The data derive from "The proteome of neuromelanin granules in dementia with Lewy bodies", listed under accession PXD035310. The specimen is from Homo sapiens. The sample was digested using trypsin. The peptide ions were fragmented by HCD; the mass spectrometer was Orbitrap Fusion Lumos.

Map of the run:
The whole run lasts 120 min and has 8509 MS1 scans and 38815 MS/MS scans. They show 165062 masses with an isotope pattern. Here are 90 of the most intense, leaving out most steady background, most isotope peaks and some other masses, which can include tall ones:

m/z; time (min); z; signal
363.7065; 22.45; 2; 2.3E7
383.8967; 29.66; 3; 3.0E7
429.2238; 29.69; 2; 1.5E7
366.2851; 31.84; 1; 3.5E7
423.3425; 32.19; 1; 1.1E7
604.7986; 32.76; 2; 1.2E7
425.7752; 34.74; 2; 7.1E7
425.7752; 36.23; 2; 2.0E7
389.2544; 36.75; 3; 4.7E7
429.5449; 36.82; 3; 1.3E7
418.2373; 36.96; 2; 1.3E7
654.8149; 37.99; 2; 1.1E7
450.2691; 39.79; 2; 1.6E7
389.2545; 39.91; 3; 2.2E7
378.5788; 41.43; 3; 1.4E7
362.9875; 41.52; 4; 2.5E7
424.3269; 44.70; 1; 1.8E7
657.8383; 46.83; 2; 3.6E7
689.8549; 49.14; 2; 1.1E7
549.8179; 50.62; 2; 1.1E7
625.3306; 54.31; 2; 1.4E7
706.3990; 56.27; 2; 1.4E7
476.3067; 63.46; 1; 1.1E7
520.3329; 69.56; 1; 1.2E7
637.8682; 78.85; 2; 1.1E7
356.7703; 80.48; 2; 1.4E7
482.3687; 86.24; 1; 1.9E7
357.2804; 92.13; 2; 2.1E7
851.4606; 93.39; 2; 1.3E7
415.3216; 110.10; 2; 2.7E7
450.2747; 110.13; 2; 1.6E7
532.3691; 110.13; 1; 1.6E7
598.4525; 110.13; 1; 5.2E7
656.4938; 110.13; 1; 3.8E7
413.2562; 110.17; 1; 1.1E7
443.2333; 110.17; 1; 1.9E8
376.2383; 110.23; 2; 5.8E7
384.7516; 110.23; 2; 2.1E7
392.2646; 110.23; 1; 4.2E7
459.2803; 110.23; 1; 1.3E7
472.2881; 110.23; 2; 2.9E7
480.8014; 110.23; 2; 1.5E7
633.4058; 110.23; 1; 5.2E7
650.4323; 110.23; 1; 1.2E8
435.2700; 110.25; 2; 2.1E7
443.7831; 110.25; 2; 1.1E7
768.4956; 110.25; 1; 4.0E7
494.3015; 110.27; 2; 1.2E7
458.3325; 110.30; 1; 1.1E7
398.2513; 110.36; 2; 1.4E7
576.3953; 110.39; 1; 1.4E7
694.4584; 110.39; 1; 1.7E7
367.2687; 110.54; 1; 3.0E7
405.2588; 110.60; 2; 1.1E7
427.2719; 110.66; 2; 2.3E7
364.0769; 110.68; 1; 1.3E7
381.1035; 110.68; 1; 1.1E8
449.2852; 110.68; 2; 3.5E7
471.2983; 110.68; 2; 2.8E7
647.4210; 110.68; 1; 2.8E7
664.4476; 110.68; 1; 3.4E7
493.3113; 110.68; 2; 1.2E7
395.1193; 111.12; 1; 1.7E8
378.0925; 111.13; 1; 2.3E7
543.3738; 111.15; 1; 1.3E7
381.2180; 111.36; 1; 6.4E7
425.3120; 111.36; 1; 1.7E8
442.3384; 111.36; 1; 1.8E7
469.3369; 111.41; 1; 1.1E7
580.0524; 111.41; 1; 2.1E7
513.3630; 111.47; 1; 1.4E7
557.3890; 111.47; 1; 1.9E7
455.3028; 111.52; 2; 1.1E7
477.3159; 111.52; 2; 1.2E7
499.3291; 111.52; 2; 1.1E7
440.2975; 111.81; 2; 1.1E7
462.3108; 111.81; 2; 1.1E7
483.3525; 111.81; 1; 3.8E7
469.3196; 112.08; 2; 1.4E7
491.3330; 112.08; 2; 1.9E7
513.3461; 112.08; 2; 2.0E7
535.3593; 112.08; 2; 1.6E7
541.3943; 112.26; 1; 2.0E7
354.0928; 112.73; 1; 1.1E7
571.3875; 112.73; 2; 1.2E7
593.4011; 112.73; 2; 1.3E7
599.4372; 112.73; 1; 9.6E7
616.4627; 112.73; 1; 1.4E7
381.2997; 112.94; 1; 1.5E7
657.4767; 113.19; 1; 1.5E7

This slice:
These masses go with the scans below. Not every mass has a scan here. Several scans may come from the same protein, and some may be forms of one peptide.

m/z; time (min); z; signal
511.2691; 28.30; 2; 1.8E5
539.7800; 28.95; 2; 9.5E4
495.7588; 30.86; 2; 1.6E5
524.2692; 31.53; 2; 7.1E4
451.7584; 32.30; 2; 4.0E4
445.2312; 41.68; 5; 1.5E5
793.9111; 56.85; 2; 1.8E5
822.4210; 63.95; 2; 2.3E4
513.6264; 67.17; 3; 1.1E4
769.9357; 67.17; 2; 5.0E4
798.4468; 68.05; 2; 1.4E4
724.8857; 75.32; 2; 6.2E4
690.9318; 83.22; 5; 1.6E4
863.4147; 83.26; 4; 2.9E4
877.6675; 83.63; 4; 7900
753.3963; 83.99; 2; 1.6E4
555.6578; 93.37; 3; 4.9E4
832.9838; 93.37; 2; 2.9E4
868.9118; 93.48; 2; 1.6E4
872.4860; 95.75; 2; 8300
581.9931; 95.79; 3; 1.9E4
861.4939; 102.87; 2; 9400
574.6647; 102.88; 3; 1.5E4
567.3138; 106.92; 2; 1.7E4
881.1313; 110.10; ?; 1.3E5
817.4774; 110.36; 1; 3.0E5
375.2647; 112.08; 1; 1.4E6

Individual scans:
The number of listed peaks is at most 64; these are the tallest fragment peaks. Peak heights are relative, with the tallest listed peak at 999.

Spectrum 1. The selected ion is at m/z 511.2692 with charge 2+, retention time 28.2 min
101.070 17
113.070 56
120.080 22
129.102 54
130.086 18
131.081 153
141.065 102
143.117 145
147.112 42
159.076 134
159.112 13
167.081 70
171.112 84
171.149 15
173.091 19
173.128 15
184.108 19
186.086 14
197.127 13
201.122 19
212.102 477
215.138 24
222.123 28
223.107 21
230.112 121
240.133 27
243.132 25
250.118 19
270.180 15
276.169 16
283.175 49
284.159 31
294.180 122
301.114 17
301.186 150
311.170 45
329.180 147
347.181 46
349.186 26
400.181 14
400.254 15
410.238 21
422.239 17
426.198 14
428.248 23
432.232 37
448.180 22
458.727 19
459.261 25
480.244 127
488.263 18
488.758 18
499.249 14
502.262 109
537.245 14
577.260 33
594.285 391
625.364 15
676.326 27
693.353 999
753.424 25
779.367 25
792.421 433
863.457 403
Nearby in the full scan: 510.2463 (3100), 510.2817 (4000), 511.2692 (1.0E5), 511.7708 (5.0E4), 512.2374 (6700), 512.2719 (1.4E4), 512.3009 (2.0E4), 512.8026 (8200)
Peak annotations:
693.353  y6
212.102  b3-18
792.421  y7
863.457  y8
594.285  y5
131.081  a2
301.186  a4
329.180  b4
143.117  int AV-28
159.076  b2
480.244  y4
294.180  y2
230.112  b3
502.262  prec-18^2+
141.065  b2-18
171.112  int AV
129.102  y1-18
347.181  y6^2+
311.170  b4-18
147.112  y1
432.232  y8^2+
577.260  y5-17
676.326  y6-17
428.248  b5
448.180  int NGEF
120.080  immonium F
410.238  b5-18
173.091  int TA
130.086  y1-17
301.114  int NGE
276.169  y2-18
400.254  a5
270.180  int AVV
400.181  int VNGE
Interpretation: GTAVVNGEFK [high]
From: Thioredoxin-dependent peroxide reductase, mitochondrial (PRDX3, P30048)

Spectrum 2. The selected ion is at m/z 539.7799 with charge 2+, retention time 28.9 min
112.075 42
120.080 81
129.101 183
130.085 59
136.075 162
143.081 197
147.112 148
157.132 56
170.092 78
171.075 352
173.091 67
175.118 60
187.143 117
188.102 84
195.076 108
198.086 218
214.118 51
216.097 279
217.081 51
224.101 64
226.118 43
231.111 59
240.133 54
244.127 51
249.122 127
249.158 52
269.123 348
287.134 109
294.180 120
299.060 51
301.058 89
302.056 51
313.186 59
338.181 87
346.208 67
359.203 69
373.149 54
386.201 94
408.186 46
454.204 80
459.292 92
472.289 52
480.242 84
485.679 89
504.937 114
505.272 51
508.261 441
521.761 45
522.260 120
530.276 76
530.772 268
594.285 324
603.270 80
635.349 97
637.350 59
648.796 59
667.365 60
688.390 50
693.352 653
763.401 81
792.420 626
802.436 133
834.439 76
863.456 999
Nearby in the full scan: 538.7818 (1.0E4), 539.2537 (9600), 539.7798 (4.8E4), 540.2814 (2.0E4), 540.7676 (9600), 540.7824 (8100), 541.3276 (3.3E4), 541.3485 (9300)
Compared with scan 1, this peptide measures about 57.02 Da heavier. Recurring here: scan 1's y1, y2, y4, y5, y6, y7 and y8. Shifted by that mass: that scan's b2 to 216.097, b3 to 287.134, b4 to 386.201.
Peak annotations:
863.456  y8
693.352  y6
792.420  y7
269.123  b3-18
594.285  y5
216.097  b2
530.772  prec-18^2+
198.086  b2-18
129.101  y1-18
147.112  y1
294.180  y2
287.134  b3
386.201  b4
480.242  y4
188.102  a2
120.080  immonium F
173.091  int TA
130.085  y1-17
313.186  int VVN
214.118  int VN
Interpretation: [Carbamidomethyl]-GTAVVNGEFK [medium]
From: Thioredoxin-dependent peroxide reductase, mitochondrial (PRDX3, P30048), if the peptide is right

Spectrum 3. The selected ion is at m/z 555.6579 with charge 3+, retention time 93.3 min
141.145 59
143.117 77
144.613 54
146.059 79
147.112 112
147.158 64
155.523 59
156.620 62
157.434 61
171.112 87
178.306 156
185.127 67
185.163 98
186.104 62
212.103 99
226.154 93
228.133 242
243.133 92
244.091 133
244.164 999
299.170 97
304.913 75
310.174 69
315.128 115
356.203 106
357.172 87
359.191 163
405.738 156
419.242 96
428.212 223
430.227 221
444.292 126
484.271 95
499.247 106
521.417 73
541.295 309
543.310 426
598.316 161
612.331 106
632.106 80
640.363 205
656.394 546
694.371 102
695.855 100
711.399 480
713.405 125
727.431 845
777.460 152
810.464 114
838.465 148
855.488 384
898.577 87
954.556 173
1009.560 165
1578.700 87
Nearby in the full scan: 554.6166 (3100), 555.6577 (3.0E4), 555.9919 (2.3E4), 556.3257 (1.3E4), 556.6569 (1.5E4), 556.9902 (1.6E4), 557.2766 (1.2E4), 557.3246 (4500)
Peak annotations:
244.164  y2
727.431  y7
656.394  y6
711.399  b7
543.310  y5
855.488  y8
541.295  b5
228.133  b2
428.212  b4
430.227  y4
640.363  b6
954.556  y9
1009.560  b10
359.191  y3
838.465  y8-17
244.091  int NE
315.128  int NEA
810.464  b8
147.112  y1
694.371  b7-17
299.170  int AVQ
419.242  y8-18^2+
226.154  y2-18
171.112  int VA
357.172  b3
143.117  int VA-28
185.127  int AI
Interpretation: INEAIVAVQAIIADPK [high]
From: RNA transcription, translation and transport factor protein (RTRAF, Q9Y224)

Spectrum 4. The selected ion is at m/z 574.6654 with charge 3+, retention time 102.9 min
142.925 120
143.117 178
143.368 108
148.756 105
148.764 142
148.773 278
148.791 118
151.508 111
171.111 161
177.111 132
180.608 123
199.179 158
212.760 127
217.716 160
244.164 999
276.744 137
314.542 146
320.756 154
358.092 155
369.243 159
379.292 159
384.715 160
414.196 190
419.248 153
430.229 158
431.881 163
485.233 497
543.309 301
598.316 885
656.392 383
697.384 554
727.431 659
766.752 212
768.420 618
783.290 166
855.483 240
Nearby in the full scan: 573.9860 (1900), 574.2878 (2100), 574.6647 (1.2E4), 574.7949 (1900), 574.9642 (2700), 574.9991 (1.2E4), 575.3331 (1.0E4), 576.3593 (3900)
Compared with scan 3, the neutral mass is about 57.02 Da heavier. Shared peaks include scan 3's y2, y4, y5, y6, y7 and y8. Shifted by that mass: scan 3's b3 to 414.196, b4 to 485.233, b5 to 598.316, b6 to 697.384, b7 to 768.420.
Peak annotations:
244.164  y2
598.316  b5
727.431  y7
768.420  b7
697.384  b6
485.233  b4
656.392  y6
543.309  y5
855.483  y8
414.196  b3
143.117  a1
171.111  b1
430.229  y4
419.248  y8-18^2+
Interpretation: [Carbamidomethyl]-INEAIVAVQAIIADPK [fairly high]
From: RNA transcription, translation and transport factor protein (RTRAF, Q9Y224)

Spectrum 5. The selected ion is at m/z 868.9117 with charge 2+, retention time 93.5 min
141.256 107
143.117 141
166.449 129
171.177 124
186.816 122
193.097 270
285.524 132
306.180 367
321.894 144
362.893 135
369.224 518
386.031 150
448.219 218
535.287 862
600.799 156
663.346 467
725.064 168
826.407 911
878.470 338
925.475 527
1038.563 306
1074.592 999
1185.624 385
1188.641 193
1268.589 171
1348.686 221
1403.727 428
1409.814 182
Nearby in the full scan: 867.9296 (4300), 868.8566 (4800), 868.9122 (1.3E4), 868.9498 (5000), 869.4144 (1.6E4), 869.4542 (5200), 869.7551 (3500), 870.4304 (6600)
Peak annotations:
826.407  y8
535.287  y5
925.475  y9
663.346  y7
1185.624  y11
1038.563  y10
1348.686  y12
Interpretation: DEGSYFLVYGAPGFSK [fairly high]
From: Acetylcholinesterase (ACHE, P22303)

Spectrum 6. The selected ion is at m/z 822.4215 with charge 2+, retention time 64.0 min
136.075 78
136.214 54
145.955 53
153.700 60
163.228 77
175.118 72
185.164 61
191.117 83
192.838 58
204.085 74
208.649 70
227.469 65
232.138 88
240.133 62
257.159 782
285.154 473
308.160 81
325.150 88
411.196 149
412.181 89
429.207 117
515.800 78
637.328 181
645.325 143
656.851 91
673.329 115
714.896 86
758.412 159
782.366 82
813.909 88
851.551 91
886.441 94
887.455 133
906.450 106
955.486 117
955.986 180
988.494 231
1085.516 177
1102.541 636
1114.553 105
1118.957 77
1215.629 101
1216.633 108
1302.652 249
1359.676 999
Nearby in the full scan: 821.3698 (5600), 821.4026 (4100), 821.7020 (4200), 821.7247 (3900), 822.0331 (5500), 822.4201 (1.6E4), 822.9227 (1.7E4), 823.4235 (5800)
Peak annotations:
1359.676  y12
257.159  a2
1102.541  y9
285.154  b2
1302.652  y11
988.494  y8
1085.516  y9-17
758.412  y6
411.196  b4-18
645.325  y5
887.455  y7
429.207  b4
1216.633  y10 13C
1215.629  y10
412.181  b4-17
325.150  b3-17
813.909  prec-17^2+
175.118  y1
Interpretation: [Carbamidomethyl]-NLGSINTELQDVQR [low]
From: Vesicle-trafficking protein SEC22b (SEC22B, O75396), if the peptide is right

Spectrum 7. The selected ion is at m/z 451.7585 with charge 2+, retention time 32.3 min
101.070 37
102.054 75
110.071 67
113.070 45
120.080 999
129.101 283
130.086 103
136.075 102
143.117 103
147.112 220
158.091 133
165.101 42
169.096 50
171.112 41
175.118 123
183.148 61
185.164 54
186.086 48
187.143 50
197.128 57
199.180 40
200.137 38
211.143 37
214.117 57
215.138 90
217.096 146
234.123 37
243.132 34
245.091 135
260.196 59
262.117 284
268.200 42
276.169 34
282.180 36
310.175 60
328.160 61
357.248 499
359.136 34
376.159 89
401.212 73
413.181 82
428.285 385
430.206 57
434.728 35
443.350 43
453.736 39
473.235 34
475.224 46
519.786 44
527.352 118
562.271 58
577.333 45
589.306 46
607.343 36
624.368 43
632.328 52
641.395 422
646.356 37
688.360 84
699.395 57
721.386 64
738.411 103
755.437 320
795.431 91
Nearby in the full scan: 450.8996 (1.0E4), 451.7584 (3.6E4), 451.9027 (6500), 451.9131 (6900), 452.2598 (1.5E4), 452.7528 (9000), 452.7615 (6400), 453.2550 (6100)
Peak annotations:
120.080  immonium F
357.248  y3
641.395  y6
428.285  y4
755.437  y7
262.117  b2
129.101  y1-18
147.112  y1
245.091  b2-17
527.352  y5
738.411  y7-17
130.086  y1-17
143.117  int VA-28
376.159  b3
328.160  int NNV
183.148  int PL-28
260.196  y2
214.117  int NV
169.096  int AP
475.224  b4
624.368  y6-17
171.112  int VA
211.143  int PL
234.123  a2
282.180  int APL
359.136  b3-17
Interpretation: FNNVAPLK [high]
From: Contactin-associated protein 1 (CNTNAP1, P78357)

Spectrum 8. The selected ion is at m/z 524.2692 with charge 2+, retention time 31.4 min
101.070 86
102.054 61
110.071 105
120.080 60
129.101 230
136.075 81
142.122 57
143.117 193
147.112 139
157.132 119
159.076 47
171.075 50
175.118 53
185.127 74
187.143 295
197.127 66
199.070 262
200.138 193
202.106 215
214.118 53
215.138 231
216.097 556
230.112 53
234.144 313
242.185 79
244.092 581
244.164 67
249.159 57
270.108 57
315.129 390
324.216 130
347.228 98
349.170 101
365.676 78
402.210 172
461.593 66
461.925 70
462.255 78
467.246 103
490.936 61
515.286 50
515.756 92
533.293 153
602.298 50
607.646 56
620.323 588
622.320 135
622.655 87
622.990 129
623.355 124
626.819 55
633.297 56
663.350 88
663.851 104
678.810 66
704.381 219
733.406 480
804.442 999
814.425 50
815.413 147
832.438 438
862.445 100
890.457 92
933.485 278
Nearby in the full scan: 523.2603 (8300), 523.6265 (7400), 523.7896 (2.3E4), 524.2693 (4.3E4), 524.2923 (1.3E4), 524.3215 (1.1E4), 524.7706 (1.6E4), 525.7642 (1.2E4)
Peak annotations:
804.442  y8
620.323  y6
244.092  b2
216.097  a2
733.406  y7
315.129  b3
234.144  y2
933.485  y9
129.101  y1-18
533.293  y5
147.112  y1
157.132  int AL-28
467.246  y9^2+
349.170  y3
515.756  prec-17^2+
462.255  y4
185.127  int AL
102.054  immonium E
159.076  int SA
Interpretation: [Carbamidomethyl]-GEALSALDSK [fairly high]
From: Vesicle-trafficking protein SEC22b (SEC22B, O75396)

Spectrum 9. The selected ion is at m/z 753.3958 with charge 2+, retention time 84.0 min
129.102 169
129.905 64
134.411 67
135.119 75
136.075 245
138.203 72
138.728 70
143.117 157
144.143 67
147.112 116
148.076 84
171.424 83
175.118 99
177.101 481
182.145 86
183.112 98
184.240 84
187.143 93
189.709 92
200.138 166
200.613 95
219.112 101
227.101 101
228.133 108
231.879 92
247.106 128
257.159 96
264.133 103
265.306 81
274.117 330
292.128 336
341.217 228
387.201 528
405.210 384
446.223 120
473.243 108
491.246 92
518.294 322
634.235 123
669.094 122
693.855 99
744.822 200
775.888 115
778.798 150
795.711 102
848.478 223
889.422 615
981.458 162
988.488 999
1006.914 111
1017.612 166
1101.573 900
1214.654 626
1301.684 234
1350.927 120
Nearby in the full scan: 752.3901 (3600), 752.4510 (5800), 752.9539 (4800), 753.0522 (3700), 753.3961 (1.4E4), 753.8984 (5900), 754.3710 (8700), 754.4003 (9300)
Peak annotations:
988.488  y9
1101.573  y10
1214.654  y11
889.422  y8
387.201  b3-18
177.101  a1
405.210  b3
292.128  b2
274.117  b2-18
518.294  b4
1301.684  y12
129.102  y1-18
446.223  y4
147.112  y1
264.133  a2
Interpretation: [Carbamidomethyl]-FSLLVDSQLDSPK [medium]
From: Contactin-associated protein 1 (CNTNAP1, P78357), if the peptide is right

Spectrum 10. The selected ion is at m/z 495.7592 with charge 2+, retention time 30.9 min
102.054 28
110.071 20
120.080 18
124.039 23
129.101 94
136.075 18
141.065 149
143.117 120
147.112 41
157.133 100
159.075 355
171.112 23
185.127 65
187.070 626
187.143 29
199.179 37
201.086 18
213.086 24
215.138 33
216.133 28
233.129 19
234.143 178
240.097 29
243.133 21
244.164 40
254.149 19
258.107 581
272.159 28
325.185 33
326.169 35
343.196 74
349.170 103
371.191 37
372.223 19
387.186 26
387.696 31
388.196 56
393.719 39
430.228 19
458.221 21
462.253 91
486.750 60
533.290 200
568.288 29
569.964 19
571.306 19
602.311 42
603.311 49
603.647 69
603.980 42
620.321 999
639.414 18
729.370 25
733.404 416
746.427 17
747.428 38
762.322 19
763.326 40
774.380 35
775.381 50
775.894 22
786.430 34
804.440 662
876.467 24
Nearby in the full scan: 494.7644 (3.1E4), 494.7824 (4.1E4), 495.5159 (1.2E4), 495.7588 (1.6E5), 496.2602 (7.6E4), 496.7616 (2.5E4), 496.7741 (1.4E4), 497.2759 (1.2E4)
Compared with scan 8, this peptide measures about 57.02 Da lighter. The peaks in common include that scan's y1, y2, y3, y4, y5, y6, y7 and y8. Moved by the same mass: that scan's b2 to 187.070, b3 to 258.107.
Peak annotations:
620.321  y6
804.440  y8
187.070  b2
258.107  b3
733.404  y7
159.075  a2
533.290  y5
234.143  y2
349.170  y3
157.133  int AL-28
129.101  y1-18
462.253  y4
343.196  a4
185.127  int AL
486.750  prec-18^2+
602.311  y6-18
147.112  y1
393.719  y8-18^2+
371.191  b4
786.430  y8-18
240.097  b3-18
216.133  y2-18
102.054  immonium E
272.159  int ALS
387.186  int SALD
458.221  b5
254.149  int ALS-18
430.228  a5
201.086  int EA
Interpretation: GEALSALDSK [high]
From: Vesicle-trafficking protein SEC22b (SEC22B, O75396)

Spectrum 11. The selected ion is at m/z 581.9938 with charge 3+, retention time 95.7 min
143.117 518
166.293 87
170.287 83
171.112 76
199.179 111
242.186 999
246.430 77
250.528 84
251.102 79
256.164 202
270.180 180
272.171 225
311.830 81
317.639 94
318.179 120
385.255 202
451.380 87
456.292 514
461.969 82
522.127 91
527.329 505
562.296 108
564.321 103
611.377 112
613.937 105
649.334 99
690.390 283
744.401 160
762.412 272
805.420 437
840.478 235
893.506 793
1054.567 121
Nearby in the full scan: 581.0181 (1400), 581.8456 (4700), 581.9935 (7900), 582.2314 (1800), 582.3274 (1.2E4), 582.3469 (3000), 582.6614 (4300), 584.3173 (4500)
Peak annotations:
456.292  y4
527.329  y5
805.420  y7
690.390  y6
840.478  b9
272.171  y2
256.164  b3
385.255  y3
1054.567  b11
611.377  b6
Interpretation: AALLELTGAVDYAAIPR [high]
From: Paraneoplastic antigen Ma1 (PNMA1, Q8ND90)

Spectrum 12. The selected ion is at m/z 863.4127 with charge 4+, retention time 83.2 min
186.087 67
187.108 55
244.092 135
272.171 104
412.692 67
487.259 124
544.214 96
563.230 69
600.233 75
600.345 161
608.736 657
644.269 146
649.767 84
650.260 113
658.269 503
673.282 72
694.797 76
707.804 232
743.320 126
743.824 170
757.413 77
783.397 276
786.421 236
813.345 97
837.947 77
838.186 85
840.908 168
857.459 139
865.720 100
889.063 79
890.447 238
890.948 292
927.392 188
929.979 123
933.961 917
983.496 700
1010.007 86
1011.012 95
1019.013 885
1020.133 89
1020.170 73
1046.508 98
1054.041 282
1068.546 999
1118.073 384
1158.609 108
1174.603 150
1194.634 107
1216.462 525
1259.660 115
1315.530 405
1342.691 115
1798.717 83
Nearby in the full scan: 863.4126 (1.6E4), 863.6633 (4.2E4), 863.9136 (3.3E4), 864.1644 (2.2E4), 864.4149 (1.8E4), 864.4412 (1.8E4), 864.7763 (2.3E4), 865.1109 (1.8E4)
Peak annotations:
1068.546  y19^2+
933.961  y16^2+
1019.013  y18^2+
983.496  y17^2+
608.736  b10^2+
1216.462  b10
658.269  b11^2+
1315.530  b11
1118.073  y20^2+
890.948  y15^2+ 13C
783.397  y13^2+
890.447  y15^2+
786.421  y6
707.804  b12^2+
927.392  b8
743.824  b13^2+ 13C
840.908  y14^2+
600.345  y5
857.459  y7
244.092  int NE
743.320  b13^2+
487.259  y4
1194.634  y10
272.171  y2
813.345  b7
544.214  b9^2+
1010.007  y18-18^2+
889.063  b24^3+
186.087  b2
187.108  int VS
Interpretation: ANEFHDVNC[Carbamidomethyl]EVVAVSVDSHFSHLAWINTPR [high]
From: Thioredoxin-dependent peroxide reductase, mitochondrial (PRDX3, P30048)

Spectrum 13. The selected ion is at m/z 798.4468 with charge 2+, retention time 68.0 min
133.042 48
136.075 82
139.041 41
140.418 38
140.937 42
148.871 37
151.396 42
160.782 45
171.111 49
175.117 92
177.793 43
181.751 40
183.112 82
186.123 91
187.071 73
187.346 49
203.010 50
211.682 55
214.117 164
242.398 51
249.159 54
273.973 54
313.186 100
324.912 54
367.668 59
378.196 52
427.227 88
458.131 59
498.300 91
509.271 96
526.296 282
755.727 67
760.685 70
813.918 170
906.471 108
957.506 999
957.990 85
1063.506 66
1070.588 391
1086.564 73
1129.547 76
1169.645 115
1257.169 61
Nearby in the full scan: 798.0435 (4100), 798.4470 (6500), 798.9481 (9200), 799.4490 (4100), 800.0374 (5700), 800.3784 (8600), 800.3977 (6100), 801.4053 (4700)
Peak annotations:
957.506  y10
1070.588  y11
526.296  b5
214.117  b2
313.186  b3
509.271  b5-17
175.117  y1
186.123  a2
498.300  a5
427.227  b4
Interpretation: [Carbamidomethyl]-GVVNVLPGSGSLVGQR [very low]
From: Cytosolic 10-formyltetrahydrofolate dehydrogenase (ALDH1L1, O75891), if the peptide is right

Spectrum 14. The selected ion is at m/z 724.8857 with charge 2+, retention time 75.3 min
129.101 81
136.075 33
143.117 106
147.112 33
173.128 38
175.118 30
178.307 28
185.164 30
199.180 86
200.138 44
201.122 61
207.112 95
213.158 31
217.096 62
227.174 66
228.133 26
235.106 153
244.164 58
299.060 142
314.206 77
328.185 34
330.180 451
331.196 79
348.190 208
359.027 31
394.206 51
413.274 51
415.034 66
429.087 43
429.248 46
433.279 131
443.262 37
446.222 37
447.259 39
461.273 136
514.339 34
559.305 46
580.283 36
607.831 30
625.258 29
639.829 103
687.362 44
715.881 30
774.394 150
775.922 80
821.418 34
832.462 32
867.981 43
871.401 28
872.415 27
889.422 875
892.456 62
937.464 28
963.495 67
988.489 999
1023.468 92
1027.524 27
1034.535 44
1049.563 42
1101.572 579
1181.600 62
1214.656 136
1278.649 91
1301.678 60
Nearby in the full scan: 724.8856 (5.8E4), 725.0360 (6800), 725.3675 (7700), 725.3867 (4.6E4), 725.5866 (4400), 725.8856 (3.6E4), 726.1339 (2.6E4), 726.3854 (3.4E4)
Peak annotations:
988.489  y9
889.422  y8
1101.572  y10
330.180  b3-18
348.190  b3
235.106  b2
774.394  y7
461.273  b4
1214.656  y11
433.279  a4
207.112  a2
199.180  int LL-28
129.101  y1-18
331.196  y3
314.206  int SLL
227.174  int LL
217.096  b2-18
201.122  int SL
1301.678  y12
244.164  y2
413.274  int SLLV
559.305  y5
687.362  y6
173.128  int SL-28
446.222  y4
443.262  b4-18
328.185  int LVD
147.112  y1
213.158  int LV
715.881  prec-18^2+
185.164  int LV-28
607.831  y11^2+
Interpretation: FSLLVDSQLDSPK [high]
From: Contactin-associated protein 1 (CNTNAP1, P78357)

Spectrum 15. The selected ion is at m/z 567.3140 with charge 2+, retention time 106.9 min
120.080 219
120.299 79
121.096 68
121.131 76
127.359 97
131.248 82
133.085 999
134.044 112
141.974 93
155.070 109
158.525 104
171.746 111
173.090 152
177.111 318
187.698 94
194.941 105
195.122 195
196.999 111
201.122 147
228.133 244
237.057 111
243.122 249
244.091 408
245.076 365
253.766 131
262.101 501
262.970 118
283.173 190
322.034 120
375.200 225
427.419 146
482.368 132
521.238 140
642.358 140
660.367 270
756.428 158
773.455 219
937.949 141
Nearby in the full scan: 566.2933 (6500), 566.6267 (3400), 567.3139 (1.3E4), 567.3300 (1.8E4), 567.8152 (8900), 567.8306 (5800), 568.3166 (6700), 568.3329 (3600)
Peak annotations:
262.101  y2
244.091  y2-18
245.076  y2-17
660.367  b6
375.200  int INF
120.080  immonium F
773.455  b7
756.428  b7-17
173.090  b2
642.358  b6-18
134.044  y1
Interpretation: TALINFLVQD [high]
From: Leucine--tRNA ligase, mitochondrial (LARS2, Q15031)

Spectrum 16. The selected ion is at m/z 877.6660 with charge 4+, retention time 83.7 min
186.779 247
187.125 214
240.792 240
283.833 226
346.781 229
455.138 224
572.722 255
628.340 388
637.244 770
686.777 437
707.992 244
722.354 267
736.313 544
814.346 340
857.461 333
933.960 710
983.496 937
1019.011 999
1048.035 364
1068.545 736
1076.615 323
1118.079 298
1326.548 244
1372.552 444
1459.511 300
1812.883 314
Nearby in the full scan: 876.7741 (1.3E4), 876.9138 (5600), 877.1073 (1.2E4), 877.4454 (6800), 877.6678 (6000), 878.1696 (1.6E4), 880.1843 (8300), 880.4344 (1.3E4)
Peak annotations: no assignments
Interpretation: no reliable match

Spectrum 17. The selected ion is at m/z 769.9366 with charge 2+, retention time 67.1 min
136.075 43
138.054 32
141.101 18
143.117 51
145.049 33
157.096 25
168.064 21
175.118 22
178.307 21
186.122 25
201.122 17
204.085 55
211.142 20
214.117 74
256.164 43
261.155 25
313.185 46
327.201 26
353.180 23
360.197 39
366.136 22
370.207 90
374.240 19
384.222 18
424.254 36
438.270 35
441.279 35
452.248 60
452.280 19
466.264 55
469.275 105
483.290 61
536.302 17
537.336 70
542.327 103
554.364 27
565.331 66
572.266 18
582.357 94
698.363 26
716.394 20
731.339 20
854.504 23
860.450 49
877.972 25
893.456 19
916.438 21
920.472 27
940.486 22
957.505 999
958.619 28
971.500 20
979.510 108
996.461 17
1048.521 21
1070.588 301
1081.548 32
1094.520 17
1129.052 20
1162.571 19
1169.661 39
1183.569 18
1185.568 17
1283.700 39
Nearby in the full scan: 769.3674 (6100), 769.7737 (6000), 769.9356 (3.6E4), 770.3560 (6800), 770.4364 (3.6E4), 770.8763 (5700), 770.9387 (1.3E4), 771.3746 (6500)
Peak annotations:
957.505  y10
1070.588  y11
469.275  b5
582.357  b6
370.207  b4
214.117  int VN
565.331  b6-17
452.248  b5-17
860.450  y9
313.185  int VVN
256.164  b3
360.197  y3
1283.700  y13
1169.661  y12
424.254  int NVLP
441.279  a5
554.364  a6
327.201  int NVL
186.122  int VN-28
157.096  b2
353.180  b4-17
175.118  y1
940.486  y10-17
716.394  y7
211.142  int LP
201.122  int SL
Interpretation: GVVNVLPGSGSLVGQR [high]
From: Cytosolic 10-formyltetrahydrofolate dehydrogenase (ALDH1L1, O75891)

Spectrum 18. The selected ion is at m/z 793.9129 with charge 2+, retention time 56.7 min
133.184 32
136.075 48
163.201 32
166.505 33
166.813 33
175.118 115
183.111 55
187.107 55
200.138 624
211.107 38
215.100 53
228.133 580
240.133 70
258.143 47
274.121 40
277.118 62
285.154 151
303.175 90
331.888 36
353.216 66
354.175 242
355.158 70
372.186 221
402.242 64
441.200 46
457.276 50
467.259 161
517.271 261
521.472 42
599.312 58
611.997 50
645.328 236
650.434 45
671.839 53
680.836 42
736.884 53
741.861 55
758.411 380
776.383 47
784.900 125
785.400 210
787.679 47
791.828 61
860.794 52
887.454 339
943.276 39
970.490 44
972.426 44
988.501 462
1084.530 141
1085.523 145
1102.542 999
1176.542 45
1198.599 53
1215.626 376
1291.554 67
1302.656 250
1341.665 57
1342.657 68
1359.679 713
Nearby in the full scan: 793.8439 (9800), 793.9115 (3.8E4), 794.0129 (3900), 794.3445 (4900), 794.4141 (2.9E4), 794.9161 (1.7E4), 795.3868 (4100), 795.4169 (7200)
Peak annotations:
1102.542  y9
1359.679  y12
200.138  a2
228.133  b2
988.501  y8
758.411  y6
1215.626  y10
887.454  y7
517.271  y4
1302.656  y11
354.175  b4-18
645.328  y5
372.186  b4
785.400  prec-17^2+
467.259  b5-18
285.154  b3
1085.523  y9-17
1084.530  y9-18
784.900  prec-18^2+
175.118  y1
303.175  y2
355.158  b4-17
240.133  int LGS-18
1342.657  y12-17
402.242  y3
599.312  b6
1341.665  y12-18
187.107  int DV-28
736.884  y13^2+
215.100  int DV
1198.599  y10-17
258.143  int LGS
970.490  y8-18
211.107  b2-17
Interpretation: NLGSINTELQDVQR [high]
From: Vesicle-trafficking protein SEC22b (SEC22B, O75396)

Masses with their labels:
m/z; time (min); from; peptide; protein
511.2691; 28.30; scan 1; GTAVVNGEFK; PRDX3
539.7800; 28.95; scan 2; [Carbamidomethyl]-GTAVVNGEFK (uncertain); PRDX3, if the peptide is right
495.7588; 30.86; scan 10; GEALSALDSK; SEC22B
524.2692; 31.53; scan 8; [Carbamidomethyl]-GEALSALDSK; SEC22B
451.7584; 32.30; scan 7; FNNVAPLK; CNTNAP1
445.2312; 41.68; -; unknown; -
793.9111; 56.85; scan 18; NLGSINTELQDVQR; SEC22B
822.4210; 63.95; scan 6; [Carbamidomethyl]-NLGSINTELQDVQR (only a guess); SEC22B, if the peptide is right
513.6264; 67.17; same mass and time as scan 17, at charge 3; GVVNVLPGSGSLVGQR; ALDH1L1
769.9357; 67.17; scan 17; GVVNVLPGSGSLVGQR; ALDH1L1
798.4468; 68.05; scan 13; [Carbamidomethyl]-GVVNVLPGSGSLVGQR (only a guess); ALDH1L1, if the peptide is right
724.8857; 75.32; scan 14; FSLLVDSQLDSPK; CNTNAP1
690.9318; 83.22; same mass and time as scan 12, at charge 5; ANEFHDVNC[Carbamidomethyl]EVVAVSVDSHFSHLAWINTPR; PRDX3
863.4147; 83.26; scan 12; ANEFHDVNC[Carbamidomethyl]EVVAVSVDSHFSHLAWINTPR; PRDX3
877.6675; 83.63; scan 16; unknown; -
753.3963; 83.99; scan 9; [Carbamidomethyl]-FSLLVDSQLDSPK (uncertain); CNTNAP1, if the peptide is right
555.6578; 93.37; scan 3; INEAIVAVQAIIADPK; RTRAF
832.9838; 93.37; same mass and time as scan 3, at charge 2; INEAIVAVQAIIADPK; RTRAF
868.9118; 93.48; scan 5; DEGSYFLVYGAPGFSK; ACHE
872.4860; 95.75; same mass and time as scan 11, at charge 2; AALLELTGAVDYAAIPR; PNMA1
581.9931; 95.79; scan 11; AALLELTGAVDYAAIPR; PNMA1
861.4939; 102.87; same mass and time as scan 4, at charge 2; [Carbamidomethyl]-INEAIVAVQAIIADPK; RTRAF
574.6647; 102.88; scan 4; [Carbamidomethyl]-INEAIVAVQAIIADPK; RTRAF
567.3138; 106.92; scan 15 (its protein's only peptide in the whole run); TALINFLVQD; LARS2 (rests on one peptide)
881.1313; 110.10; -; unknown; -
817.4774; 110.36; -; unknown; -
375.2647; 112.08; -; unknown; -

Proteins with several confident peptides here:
- Scans 1 and 12: 2 peptides of Thioredoxin-dependent peroxide reductase, mitochondrial (PRDX3, P30048). These scans cover residues 74-83 and 119-148 of its 256 residues. Scan 2 may belong here too.
- Scans 7 and 14: 2 peptides of Contactin-associated protein 1 (CNTNAP1, P78357). These scans cover residues 1169-1181 and 1215-1222 of its 1384 residues. Scan 9 may belong here too.
- Scans 8, 10 and 18: 2 peptides of Vesicle-trafficking protein SEC22b (SEC22B, O75396). These scans cover residues 134-147 and 160-169 of its 215 residues. Scan 6 may belong here too.